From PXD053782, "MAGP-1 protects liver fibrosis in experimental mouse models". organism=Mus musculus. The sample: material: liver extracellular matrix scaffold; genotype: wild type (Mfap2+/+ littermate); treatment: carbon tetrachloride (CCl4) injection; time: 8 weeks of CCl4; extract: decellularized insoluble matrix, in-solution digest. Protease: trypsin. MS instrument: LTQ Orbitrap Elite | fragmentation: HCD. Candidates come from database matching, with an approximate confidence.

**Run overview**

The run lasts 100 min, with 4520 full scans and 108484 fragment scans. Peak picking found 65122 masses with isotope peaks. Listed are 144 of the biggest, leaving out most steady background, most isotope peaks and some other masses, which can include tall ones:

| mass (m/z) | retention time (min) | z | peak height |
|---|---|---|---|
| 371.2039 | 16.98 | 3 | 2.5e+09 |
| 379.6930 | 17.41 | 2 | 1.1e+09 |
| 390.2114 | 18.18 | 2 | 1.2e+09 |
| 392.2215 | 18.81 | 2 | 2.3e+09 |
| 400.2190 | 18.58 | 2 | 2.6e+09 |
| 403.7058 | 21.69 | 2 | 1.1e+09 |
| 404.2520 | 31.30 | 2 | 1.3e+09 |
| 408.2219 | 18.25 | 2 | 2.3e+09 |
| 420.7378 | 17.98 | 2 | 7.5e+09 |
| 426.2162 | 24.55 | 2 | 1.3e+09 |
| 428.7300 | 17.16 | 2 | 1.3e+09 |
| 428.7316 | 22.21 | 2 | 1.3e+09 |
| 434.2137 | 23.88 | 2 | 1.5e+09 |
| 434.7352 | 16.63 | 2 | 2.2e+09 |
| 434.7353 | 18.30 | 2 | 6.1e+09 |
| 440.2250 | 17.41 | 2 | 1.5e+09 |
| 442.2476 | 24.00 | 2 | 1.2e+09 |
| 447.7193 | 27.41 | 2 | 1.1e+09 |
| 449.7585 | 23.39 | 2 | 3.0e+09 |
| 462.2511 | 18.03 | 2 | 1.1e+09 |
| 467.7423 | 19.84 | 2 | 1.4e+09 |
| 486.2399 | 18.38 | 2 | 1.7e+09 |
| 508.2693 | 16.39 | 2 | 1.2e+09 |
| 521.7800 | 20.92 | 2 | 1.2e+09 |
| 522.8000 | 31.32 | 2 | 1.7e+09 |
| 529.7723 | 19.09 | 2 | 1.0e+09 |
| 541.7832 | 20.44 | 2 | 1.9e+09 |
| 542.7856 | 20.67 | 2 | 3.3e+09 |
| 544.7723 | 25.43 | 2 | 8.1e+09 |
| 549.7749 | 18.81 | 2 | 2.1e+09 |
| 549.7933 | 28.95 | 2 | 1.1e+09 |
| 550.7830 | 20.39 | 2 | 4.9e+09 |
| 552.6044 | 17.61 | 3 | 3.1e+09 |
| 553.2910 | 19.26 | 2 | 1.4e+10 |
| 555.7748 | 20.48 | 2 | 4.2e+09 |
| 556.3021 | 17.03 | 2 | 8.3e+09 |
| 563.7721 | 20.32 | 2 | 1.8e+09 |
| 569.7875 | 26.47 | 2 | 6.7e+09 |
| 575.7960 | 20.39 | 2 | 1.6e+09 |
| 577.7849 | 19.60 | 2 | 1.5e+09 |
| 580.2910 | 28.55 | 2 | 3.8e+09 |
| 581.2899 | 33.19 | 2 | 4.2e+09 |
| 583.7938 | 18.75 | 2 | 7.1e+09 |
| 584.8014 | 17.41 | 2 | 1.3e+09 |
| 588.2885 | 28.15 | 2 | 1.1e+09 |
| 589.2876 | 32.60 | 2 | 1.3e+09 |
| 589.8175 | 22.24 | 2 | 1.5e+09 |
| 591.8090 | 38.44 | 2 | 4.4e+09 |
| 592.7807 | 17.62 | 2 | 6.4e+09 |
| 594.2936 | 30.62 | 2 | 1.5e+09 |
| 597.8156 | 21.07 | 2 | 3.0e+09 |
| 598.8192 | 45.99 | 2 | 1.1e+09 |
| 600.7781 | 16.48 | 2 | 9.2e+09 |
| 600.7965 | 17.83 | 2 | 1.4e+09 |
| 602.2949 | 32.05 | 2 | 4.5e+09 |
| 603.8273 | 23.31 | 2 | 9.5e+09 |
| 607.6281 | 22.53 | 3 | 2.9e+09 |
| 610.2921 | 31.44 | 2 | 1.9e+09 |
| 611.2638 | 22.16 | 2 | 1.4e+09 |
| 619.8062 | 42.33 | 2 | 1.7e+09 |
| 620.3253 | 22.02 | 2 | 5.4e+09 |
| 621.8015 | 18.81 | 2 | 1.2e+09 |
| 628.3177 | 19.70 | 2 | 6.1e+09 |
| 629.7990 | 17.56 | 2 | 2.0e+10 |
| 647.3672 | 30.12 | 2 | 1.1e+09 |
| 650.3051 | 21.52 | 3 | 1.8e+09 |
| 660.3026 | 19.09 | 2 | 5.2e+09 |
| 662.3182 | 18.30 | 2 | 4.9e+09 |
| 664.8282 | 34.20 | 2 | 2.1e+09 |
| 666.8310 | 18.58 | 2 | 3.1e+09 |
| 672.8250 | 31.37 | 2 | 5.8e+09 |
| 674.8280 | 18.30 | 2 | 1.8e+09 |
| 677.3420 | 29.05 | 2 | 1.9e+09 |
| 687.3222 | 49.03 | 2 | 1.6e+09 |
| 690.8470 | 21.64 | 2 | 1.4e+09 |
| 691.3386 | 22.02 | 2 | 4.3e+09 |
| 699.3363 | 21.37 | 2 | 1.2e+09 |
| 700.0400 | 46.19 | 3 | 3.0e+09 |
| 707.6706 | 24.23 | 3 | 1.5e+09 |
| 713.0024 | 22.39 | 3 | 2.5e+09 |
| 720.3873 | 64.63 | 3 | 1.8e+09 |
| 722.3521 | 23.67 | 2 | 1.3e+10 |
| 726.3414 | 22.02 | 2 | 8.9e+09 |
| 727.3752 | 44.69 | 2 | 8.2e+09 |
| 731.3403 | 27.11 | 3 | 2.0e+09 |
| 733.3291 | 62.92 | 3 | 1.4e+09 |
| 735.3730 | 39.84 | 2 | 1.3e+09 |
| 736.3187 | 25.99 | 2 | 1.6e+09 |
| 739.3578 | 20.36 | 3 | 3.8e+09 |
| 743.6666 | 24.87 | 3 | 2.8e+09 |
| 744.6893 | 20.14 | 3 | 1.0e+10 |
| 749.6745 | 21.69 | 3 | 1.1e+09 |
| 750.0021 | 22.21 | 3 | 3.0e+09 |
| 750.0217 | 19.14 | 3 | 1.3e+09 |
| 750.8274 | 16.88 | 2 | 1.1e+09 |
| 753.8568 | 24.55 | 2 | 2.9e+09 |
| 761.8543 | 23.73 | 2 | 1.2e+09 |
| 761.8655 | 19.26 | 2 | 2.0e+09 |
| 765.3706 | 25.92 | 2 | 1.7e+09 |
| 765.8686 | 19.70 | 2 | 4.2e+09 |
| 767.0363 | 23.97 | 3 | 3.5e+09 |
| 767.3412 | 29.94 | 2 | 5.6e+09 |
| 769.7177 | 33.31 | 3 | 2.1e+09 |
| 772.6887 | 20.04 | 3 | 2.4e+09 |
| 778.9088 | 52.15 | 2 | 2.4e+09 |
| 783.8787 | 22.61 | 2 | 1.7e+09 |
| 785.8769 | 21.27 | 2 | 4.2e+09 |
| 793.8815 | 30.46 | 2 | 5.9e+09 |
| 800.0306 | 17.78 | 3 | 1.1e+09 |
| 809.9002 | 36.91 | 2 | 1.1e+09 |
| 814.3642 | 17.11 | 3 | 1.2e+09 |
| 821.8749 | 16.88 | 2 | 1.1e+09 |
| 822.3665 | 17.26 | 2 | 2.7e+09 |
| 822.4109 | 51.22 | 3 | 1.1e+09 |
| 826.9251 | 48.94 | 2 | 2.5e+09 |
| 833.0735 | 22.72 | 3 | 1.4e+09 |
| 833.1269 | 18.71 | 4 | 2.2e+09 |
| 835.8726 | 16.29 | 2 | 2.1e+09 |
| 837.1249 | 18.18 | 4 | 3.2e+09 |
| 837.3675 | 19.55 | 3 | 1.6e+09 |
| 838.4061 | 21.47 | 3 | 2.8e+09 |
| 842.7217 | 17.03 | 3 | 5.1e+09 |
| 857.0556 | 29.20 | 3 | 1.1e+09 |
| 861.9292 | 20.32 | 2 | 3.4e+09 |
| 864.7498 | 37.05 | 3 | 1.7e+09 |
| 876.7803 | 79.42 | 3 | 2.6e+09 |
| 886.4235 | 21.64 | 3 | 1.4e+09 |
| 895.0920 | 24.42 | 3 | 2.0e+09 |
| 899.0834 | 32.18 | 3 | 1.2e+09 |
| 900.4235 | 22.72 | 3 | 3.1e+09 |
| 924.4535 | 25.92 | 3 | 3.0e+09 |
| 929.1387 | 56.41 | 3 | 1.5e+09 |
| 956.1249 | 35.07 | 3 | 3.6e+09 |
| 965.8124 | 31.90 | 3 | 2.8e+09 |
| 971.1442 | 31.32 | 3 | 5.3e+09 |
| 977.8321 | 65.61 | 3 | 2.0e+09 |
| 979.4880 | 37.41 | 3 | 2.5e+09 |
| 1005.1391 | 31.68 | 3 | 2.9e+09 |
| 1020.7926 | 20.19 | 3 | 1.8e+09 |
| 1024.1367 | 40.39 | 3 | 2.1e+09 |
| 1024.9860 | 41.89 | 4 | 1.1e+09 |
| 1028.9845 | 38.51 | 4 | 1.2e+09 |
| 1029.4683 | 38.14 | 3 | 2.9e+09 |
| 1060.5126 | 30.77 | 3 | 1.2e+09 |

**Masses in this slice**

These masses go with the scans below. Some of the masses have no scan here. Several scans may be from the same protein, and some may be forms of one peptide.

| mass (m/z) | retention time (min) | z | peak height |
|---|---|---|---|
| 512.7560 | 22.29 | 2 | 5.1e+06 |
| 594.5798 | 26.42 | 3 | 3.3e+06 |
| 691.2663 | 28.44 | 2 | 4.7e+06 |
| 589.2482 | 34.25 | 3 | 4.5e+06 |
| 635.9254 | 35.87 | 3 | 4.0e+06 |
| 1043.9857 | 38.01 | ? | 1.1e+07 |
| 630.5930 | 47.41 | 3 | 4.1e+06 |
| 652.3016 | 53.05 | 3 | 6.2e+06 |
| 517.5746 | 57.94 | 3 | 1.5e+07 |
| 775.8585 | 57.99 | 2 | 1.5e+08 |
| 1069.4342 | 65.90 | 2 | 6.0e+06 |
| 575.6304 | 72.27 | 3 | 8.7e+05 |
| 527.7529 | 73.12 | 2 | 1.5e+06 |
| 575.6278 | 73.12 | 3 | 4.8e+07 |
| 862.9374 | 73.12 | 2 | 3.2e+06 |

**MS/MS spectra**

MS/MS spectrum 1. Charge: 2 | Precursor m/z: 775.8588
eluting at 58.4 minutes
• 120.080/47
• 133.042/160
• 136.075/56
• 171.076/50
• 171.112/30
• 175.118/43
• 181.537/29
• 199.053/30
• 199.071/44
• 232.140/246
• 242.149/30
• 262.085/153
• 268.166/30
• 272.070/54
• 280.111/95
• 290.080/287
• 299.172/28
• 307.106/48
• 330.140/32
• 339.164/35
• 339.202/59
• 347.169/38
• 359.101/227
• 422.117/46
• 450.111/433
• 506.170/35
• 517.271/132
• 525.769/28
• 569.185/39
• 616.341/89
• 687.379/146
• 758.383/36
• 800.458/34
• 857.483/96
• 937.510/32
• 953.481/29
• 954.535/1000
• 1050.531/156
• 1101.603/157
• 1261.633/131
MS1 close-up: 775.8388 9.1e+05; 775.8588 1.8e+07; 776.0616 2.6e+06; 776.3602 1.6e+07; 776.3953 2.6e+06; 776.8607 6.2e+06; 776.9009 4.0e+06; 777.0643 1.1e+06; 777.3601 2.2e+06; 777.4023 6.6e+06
Ions assigned: 120.08 = Imm-F | 133.04 = a1+ | 171.11 = int GL | 175.12 = y1+ | 232.14 = y2+ | 242.15 = int GLA | 262.09 = a2+ | 268.17 = int PGL | 272.07 = b2-H2O+ | 290.08 = b2+ | 330.14 = y3-NH3+ | 339.20 = int PGLA | 347.17 = y3+ | 422.12 = a3+ | 450.11 = b3+ | 517.27 = y5+ | 616.34 = y6+ | 687.38 = y7+ | 800.46 = y8+ | 857.48 = y9+ | 937.51 = y10-NH3+ | 954.54 = y10+ | 1101.60 = y11+ | 1261.63 = y12+
Assignment: C[Carbamidomethyl]EC[Carbamidomethyl]FPGLAVGLDGR, probability 99%

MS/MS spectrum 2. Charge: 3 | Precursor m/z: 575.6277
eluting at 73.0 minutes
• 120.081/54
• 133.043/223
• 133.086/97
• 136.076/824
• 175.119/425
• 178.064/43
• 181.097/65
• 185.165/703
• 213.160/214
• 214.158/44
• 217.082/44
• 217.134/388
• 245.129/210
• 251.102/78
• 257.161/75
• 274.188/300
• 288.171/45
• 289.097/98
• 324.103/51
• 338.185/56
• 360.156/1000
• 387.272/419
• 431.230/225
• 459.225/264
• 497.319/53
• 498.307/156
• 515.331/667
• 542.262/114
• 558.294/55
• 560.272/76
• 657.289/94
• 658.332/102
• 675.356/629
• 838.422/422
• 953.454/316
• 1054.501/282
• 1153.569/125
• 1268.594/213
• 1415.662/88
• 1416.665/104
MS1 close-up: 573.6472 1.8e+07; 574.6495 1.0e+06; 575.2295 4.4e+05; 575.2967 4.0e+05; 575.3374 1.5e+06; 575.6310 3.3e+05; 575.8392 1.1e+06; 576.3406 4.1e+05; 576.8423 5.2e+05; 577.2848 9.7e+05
Ions assigned: 120.08 = Imm-F | 133.04 = Imm-C(cam) | 136.08 = Imm-Y | 175.12 = y1+ | 185.17 = a2+ | 213.16 = b2+ | 217.08 = int TD | 217.13 = int PF-CO | 245.13 = int PF | 257.16 = y2-NH3+ | 274.19 = y2+ | 289.10 = int C[Carbamidomethyl]Q | 324.10 = int YC[Carbamidomethyl] | 338.19 = y5++ | 360.16 = int PFN[Deamidated] | 387.27 = y3+ | 459.23 = int PFN[Deamidated]V | 497.32 = y4-H2O+ | 498.31 = y4-NH3+ | 515.33 = y4+ | 560.27 = int PFN[Deamidated]VT | 658.33 = y5-NH3+ | 675.36 = y5+ | 838.42 = y6+ | 953.45 = y7+ | 1054.50 = y8+ | 1153.57 = y9+ | 1268.59 = y10+ | 1415.66 = y11+ | 1416.67 = y11+ isotope
Assignment: VLPFN[Deamidated]VTDYC[Carbamidomethyl]QLVR, probability 98%

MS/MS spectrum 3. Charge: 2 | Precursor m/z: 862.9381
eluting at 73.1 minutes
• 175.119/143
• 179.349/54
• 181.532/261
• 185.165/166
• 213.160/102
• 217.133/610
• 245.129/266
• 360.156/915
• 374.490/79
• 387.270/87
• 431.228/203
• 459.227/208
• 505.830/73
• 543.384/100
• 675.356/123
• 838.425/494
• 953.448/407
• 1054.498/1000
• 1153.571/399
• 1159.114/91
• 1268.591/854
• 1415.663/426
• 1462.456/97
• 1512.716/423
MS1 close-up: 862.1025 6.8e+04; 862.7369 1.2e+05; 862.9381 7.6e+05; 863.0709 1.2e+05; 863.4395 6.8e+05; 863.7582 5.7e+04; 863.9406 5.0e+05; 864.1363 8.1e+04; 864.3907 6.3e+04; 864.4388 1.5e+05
The same neutral mass as scan 2, in a different charge state and at about the same time. Recurring here: scan 2's y3+, y5+, y6+, y7+, y8+, y9+, y10+ and y11+.
Ions assigned: 175.12 = y1+ | 185.17 = a2+ | 213.16 = b2+ | 217.13 = int PF-CO | 245.13 = int PF | 360.16 = int PFN[Deamidated] | 387.27 = y3+ | 459.23 = int PFN[Deamidated]V | 675.36 = y5+ | 838.43 = y6+ | 953.45 = y7+ | 1054.50 = y8+ | 1153.57 = y9+ | 1268.59 = y10+ | 1415.66 = y11+ | 1512.72 = y12+
Assignment: VLPFN[Deamidated]VTDYC[Carbamidomethyl]QLVR, probability 99%

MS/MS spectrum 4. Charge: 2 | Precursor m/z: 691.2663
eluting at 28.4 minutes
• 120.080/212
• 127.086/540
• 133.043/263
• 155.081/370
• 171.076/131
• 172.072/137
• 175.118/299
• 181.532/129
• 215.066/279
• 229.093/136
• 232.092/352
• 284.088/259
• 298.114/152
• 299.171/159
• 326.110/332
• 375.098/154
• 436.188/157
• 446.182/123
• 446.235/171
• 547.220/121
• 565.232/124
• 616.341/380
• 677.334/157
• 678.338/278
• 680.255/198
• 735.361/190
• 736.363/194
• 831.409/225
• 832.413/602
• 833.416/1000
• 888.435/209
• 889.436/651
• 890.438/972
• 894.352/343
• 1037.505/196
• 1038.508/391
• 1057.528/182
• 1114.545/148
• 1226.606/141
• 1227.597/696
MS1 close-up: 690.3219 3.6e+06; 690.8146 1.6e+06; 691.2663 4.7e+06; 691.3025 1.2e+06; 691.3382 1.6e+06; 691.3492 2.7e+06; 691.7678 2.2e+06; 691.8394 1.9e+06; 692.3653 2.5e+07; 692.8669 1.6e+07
Ions assigned: 133.04 = Imm-C(cam) | 215.07 = b2+ | 375.10 = b3+ | 436.19 = y3+ | 547.22 = y4-H2O+ | 565.23 = y4+ | 680.26 = y5+ | 894.35 = y7+
Assignment: [Formyl]-GEC[Carbamidomethyl]IDVDEC[Carbamidomethyl]EK, probability 40%

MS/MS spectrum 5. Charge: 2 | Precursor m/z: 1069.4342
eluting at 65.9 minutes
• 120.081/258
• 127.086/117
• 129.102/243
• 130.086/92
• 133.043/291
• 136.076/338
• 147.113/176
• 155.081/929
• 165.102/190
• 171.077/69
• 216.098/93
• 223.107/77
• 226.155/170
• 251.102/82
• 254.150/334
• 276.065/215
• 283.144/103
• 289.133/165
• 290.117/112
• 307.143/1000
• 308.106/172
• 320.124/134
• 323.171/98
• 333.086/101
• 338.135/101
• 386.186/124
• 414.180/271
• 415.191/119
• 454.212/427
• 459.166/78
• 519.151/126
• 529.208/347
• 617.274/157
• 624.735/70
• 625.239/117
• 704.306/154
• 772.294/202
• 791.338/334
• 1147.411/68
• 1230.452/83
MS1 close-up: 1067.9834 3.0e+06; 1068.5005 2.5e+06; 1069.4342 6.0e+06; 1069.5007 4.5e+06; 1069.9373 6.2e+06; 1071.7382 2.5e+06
Ions assigned: 120.08 = Imm-F | 127.09 = a2+ | 129.10 = y1-H2O+ | 130.09 = y1-NH3+ | 133.04 = Imm-C(cam) | 136.08 = Imm-Y | 147.11 = y1+ | 155.08 = b2+ | 216.10 = int TN | 223.11 = int SY-CO | 226.16 = a3+ | 251.10 = int SY | 254.15 = b3+ | 276.07 = int C[Carbamidomethyl]D | 289.13 = y2-H2O+ | 290.12 = y2-NH3+ | 307.14 = y2+ | 308.11 = int FC[Carbamidomethyl] | 320.12 = int SSY-H2O | 333.09 = int C[Carbamidomethyl]DG | 338.14 = int SSY | 386.19 = a4+ | 414.18 = b4+ | 454.21 = y3+ | 529.21 = b5+ | 617.27 = y4+ | 625.24 = b7-H2O+ | 704.31 = y5+ | 772.29 = b8+ | 791.34 = y6+ | 1147.41 = b11+ | 1230.45 = b12-H2O+
Assignment: PGVC[Carbamidomethyl]DGGEC[Carbamidomethyl]TNTVSSYFC[Carbamidomethyl]K, probability 99%

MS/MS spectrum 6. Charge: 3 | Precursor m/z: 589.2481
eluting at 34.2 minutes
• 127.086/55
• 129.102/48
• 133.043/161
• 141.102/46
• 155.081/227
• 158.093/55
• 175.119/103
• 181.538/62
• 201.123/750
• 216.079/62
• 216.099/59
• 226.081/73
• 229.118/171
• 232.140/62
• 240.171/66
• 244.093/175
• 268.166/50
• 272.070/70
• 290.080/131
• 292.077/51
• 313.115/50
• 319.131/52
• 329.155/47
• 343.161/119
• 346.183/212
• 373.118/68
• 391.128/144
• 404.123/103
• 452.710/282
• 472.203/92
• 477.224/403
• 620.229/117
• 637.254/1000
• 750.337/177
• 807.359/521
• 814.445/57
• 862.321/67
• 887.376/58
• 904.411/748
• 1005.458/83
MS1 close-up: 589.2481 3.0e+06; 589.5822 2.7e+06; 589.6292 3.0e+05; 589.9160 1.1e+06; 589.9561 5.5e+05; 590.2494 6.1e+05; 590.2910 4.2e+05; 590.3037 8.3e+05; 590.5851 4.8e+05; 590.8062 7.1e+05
Ions assigned: 127.09 = int PG-CO | 133.04 = Imm-C(cam) | 155.08 = int PG | 158.09 = y1-NH3+ | 175.12 = y1+ | 201.12 = a2+ | 216.10 = int NE-CO | 226.08 = int NE-H2O | 229.12 = b2+ | 232.14 = y2+ | 244.09 = int NE | 268.17 = int PGI | 272.07 = int EC[Carbamidomethyl]-H2O | 290.08 = int EC[Carbamidomethyl] | 292.08 = int C[Carbamidomethyl]M | 319.13 = y5++ | 329.16 = y3-NH3+ | 343.16 = b3+ | 346.18 = y3+ | 373.12 = int C[Carbamidomethyl]ET-H2O | 391.13 = int C[Carbamidomethyl]ET | 404.12 = int NEC[Carbamidomethyl] | 452.71 = y8++ | 472.20 = b4+ | 477.22 = y4+ | 620.23 = y5-NH3+ | 637.25 = y5+ | 750.34 = y6+ | 807.36 = y7+ | 862.32 = b7+ | 904.41 = y8+ | 1005.46 = y9+
Assignment: DINEC[Carbamidomethyl]ETPGIC[Carbamidomethyl]MNGR, probability 99%

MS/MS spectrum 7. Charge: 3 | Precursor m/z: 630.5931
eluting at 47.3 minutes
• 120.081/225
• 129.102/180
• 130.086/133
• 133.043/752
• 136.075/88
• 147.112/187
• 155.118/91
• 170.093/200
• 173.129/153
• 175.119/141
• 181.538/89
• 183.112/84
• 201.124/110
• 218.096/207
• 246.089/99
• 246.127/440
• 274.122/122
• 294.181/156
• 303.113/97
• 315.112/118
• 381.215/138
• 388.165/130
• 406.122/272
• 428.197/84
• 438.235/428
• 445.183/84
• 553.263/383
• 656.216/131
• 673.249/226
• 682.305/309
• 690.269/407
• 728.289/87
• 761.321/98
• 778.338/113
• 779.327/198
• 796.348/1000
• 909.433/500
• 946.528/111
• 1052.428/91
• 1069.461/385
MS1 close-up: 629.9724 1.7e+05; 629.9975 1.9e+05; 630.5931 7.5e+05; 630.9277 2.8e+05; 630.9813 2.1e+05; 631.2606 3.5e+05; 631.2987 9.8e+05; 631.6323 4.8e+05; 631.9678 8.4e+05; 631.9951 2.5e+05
Ions assigned: 120.08 = Imm-F | 129.10 = y1-H2O+ | 130.09 = y1-NH3+ | 133.04 = Imm-C(cam) | 147.11 = y1+ | 218.10 = a2+ | 246.09 = b2+ | 246.13 = int C[Carbamidomethyl]L-CO | 274.12 = int C[Carbamidomethyl]L | 294.18 = y2+ | 303.11 = int NGM | 381.22 = y3+ | 388.17 = int C[Carbamidomethyl]LN | 406.12 = b3+ | 438.24 = y4+ | 445.18 = int C[Carbamidomethyl]LNG | 553.26 = y5+ | 673.25 = b6-NH3+ | 682.31 = y6+ | 690.27 = b6+ | 778.34 = y7-H2O+ | 779.33 = y7-NH3+ | 796.35 = y7+ | 909.43 = y8+ | 1052.43 = y9-NH3+ | 1069.46 = y9+
Assignment: NMC[Carbamidomethyl]LNGMC[Carbamidomethyl]INEDGSFK, probability 99%

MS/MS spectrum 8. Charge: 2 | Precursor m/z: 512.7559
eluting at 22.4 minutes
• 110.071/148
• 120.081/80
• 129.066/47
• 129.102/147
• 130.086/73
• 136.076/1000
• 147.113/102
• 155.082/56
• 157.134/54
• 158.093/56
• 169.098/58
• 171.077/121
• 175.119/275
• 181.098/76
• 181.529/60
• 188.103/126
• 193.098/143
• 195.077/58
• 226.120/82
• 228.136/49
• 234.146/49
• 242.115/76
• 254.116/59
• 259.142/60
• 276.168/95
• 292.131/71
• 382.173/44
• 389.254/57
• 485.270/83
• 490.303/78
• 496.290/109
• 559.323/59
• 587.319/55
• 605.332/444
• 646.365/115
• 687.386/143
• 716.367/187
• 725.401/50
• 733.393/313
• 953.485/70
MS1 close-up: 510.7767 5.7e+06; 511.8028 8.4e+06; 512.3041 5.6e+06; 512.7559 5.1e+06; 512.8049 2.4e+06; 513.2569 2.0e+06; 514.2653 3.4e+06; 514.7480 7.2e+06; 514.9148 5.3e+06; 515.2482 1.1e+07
Ions assigned: 129.07 = b2+ | 136.08 = Imm-Y | 158.09 = y1-NH3+ | 175.12 = y1+ | 259.14 = y2-NH3+ | 276.17 = y2+ | 292.13 = b3+ | 389.25 = y3+ | 490.30 = y4+ | 587.32 = y5-H2O+ | 605.33 = y5+ | 716.37 = y6-NH3+ | 733.39 = y6+ | 953.49 = y8+
Assignment: AGYQS[Formyl]TLTR, probability 90%

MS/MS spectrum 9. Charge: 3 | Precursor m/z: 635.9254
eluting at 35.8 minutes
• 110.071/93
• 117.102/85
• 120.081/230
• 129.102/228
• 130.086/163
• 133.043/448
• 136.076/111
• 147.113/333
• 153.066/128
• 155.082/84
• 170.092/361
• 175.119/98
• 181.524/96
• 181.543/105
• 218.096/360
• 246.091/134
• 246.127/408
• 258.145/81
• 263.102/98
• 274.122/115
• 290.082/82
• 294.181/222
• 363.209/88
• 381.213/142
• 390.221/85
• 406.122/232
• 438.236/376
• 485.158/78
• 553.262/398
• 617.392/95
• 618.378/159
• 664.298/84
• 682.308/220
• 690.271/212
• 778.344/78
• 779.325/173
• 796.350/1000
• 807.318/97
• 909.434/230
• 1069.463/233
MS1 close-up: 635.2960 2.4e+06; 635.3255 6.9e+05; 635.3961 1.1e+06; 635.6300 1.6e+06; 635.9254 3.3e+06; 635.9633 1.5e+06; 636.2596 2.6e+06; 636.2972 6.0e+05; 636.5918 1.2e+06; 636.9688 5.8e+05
Relative to scan 7, this peptide measures about 16.00 Da heavier. Recurring here: scan 7's y2+, y3+, y4+, y5+, y6+, y7+, y8+ and y9+.
Ions assigned: 120.08 = Imm-F | 129.10 = y1-H2O+ | 130.09 = y1-NH3+ | 133.04 = Imm-C(cam) | 147.11 = y1+ | 218.10 = a2+ | 246.09 = b2+ | 246.13 = int C[Carbamidomethyl]L-CO | 274.12 = int C[Carbamidomethyl]L | 294.18 = y2+ | 381.21 = y3+ | 406.12 = b3+ | 438.24 = y4+ | 553.26 = y5+ | 664.30 = y6-H2O+ | 682.31 = y6+ | 690.27 = b6+ | 778.34 = y7-H2O+ | 779.33 = y7-NH3+ | 796.35 = y7+ | 909.43 = y8+ | 1069.46 = y9+
Assignment: NMC[Carbamidomethyl]LNGM[Oxidation]C[Carbamidomethyl]INEDGSFK, probability 99%

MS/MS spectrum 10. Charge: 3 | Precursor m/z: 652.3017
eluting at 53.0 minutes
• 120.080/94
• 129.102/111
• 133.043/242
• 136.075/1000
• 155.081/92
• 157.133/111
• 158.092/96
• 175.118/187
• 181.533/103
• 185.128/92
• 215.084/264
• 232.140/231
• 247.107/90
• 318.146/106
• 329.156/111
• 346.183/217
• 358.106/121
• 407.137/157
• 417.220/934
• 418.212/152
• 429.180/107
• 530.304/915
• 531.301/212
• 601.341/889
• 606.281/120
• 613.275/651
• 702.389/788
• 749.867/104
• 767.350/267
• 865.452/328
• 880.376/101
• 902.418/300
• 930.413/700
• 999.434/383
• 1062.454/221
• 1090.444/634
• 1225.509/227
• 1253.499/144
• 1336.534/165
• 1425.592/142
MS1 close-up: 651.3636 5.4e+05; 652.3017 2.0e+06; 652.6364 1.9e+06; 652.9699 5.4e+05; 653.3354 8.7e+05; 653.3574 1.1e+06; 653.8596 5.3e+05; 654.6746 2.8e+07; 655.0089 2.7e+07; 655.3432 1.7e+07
Ions assigned: 133.04 = Imm-C(cam) | 136.08 = Imm-Y | 155.08 = int PG | 157.13 = int AL-CO | 158.09 = y1-NH3+ | 175.12 = y1+ | 185.13 = int AL | 215.08 = a2+ | 232.14 = y2+ | 318.15 = int PGY | 329.16 = y3-NH3+ | 346.18 = y3+ | 358.11 = b3+ | 417.22 = y4+ | 530.30 = y5+ | 601.34 = y6+ | 613.28 = b5+ | 702.39 = y7+ | 749.87 = y13++ | 767.35 = b7+ | 865.45 = y8+ | 902.42 = a8+ | 930.41 = b8+ | 1062.45 = a9+ | 1090.44 = b9+ | 1225.51 = a10+ | 1253.50 = b10+ | 1336.53 = b11-H2O+ | 1425.59 = b12+
Assignment: C[Pyro-carbamidomethyl]VDVRPGYC[Carbamidomethyl]YTALANGR, probability 70%

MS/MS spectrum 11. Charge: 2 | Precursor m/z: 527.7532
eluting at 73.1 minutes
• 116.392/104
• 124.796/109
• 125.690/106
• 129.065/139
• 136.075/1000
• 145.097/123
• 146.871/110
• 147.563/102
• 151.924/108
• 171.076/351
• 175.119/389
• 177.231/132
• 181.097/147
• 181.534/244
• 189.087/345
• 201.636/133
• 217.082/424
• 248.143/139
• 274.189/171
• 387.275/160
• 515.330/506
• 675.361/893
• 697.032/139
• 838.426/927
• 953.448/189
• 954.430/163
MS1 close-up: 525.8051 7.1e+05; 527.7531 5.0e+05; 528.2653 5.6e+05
Compared with scan 2, the neutral mass is about 670.37 Da lighter. Recurring here: scan 2's y1+, y2+, y3+, y4+, y5+, y6+ and y7+.
Ions assigned: 136.08 = Imm-Y | 175.12 = y1+ | 189.09 = a2+ | 217.08 = b2+ | 274.19 = y2+ | 387.28 = y3+ | 515.33 = y4+ | 675.36 = y5+ | 838.43 = y6+ | 953.45 = y7+
Assignment: TDYC[Carbamidomethyl]QLVR, probability 99%

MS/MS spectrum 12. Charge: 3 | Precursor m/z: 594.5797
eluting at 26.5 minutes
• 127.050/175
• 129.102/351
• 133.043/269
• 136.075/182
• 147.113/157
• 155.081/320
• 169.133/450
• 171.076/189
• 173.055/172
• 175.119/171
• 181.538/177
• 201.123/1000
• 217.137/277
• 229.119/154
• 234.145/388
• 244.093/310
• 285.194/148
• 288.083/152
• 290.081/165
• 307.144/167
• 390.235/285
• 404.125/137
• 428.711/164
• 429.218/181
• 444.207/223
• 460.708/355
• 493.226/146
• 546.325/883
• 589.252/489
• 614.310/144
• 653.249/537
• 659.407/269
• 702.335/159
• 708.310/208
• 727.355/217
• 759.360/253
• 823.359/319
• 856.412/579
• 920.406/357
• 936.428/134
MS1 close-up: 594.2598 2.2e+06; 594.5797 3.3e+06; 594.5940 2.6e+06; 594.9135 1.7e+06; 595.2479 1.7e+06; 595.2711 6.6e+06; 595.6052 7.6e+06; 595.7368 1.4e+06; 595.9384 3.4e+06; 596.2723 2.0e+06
Against scan 6, the neutral mass is about 15.99 Da heavier. Shared peaks include that scan's b2+ and y1+. Moved by the same mass, divided by the ion's charge: scan 6's y5+ to 653.25, y7+ to 823.36, y8+ to 920.41, y8++ to 460.71.
Ions assigned: 133.04 = Imm-C(cam) | 175.12 = y1+ | 201.12 = a2+ | 229.12 = b2+ | 404.13 = int NEC[Carbamidomethyl] | 428.71 = y8-CH4SO++ | 429.22 = y4-CH4SO+ | 460.71 = y8++ | 589.25 = y5-CH4SO+ | 653.25 = y5+ | 702.34 = y6-CH4SO+ | 759.36 = y7-CH4SO+ | 823.36 = y7+ | 856.41 = y8-CH4SO+ | 920.41 = y8+
Assignment: DINEC[Carbamidomethyl]ETPGIC[Carbamidomethyl]M[Oxidation]NGR, probability 90%

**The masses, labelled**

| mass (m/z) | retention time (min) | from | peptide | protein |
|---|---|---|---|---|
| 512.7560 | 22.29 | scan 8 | AGYQS[Formyl]TLTR | Fbn1 |
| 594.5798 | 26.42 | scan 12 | DINEC[Carbamidomethyl]ETPGIC[Carbamidomethyl]M[Oxidation]NGR | Fbn1 |
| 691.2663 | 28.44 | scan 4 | [Formyl]-GEC[Carbamidomethyl]IDVDEC[Carbamidomethyl]EK (only a guess) | Fbn1, if the peptide is right |
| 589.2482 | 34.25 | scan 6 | DINEC[Carbamidomethyl]ETPGIC[Carbamidomethyl]MNGR | Fbn1 |
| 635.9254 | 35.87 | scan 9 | NMC[Carbamidomethyl]LNGM[Oxidation]C[Carbamidomethyl]INEDGSFK | Fbn1 (or a close relative) |
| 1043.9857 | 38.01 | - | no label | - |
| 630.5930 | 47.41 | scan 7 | NMC[Carbamidomethyl]LNGMC[Carbamidomethyl]INEDGSFK | Fbn1 (or a close relative) |
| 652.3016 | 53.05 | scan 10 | C[Pyro-carbamidomethyl]VDVRPGYC[Carbamidomethyl]YTALANGR (uncertain) | Fbn1, if the peptide is right |
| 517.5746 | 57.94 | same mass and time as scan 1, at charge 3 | C[Carbamidomethyl]EC[Carbamidomethyl]FPGLAVGLDGR | Fbn1 |
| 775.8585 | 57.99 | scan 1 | C[Carbamidomethyl]EC[Carbamidomethyl]FPGLAVGLDGR | Fbn1 |
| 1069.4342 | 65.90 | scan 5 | PGVC[Carbamidomethyl]DGGEC[Carbamidomethyl]TNTVSSYFC[Carbamidomethyl]K | Fbn1 |
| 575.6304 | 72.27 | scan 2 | VLPFN[Deamidated]VTDYC[Carbamidomethyl]QLVR | Fbn1 |
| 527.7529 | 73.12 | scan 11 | TDYC[Carbamidomethyl]QLVR | Fbn1 |
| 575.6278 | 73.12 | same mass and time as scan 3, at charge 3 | VLPFN[Deamidated]VTDYC[Carbamidomethyl]QLVR | Fbn1 |
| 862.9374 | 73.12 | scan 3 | VLPFN[Deamidated]VTDYC[Carbamidomethyl]QLVR | Fbn1 |

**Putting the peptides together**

- Scans 1, 2, 3, 5, 6, 7, 8, 9, 11 and 12: 7 peptides of Fibrillin-1 (Fbn1, Q61554). These scans cover residues 296-314, 446-459, 519-527, 582-597, 615-629 and 639-652 of its 2873 residues. 1 of the peptides could also come from a close relative. Scans 4 and 10 may belong here too.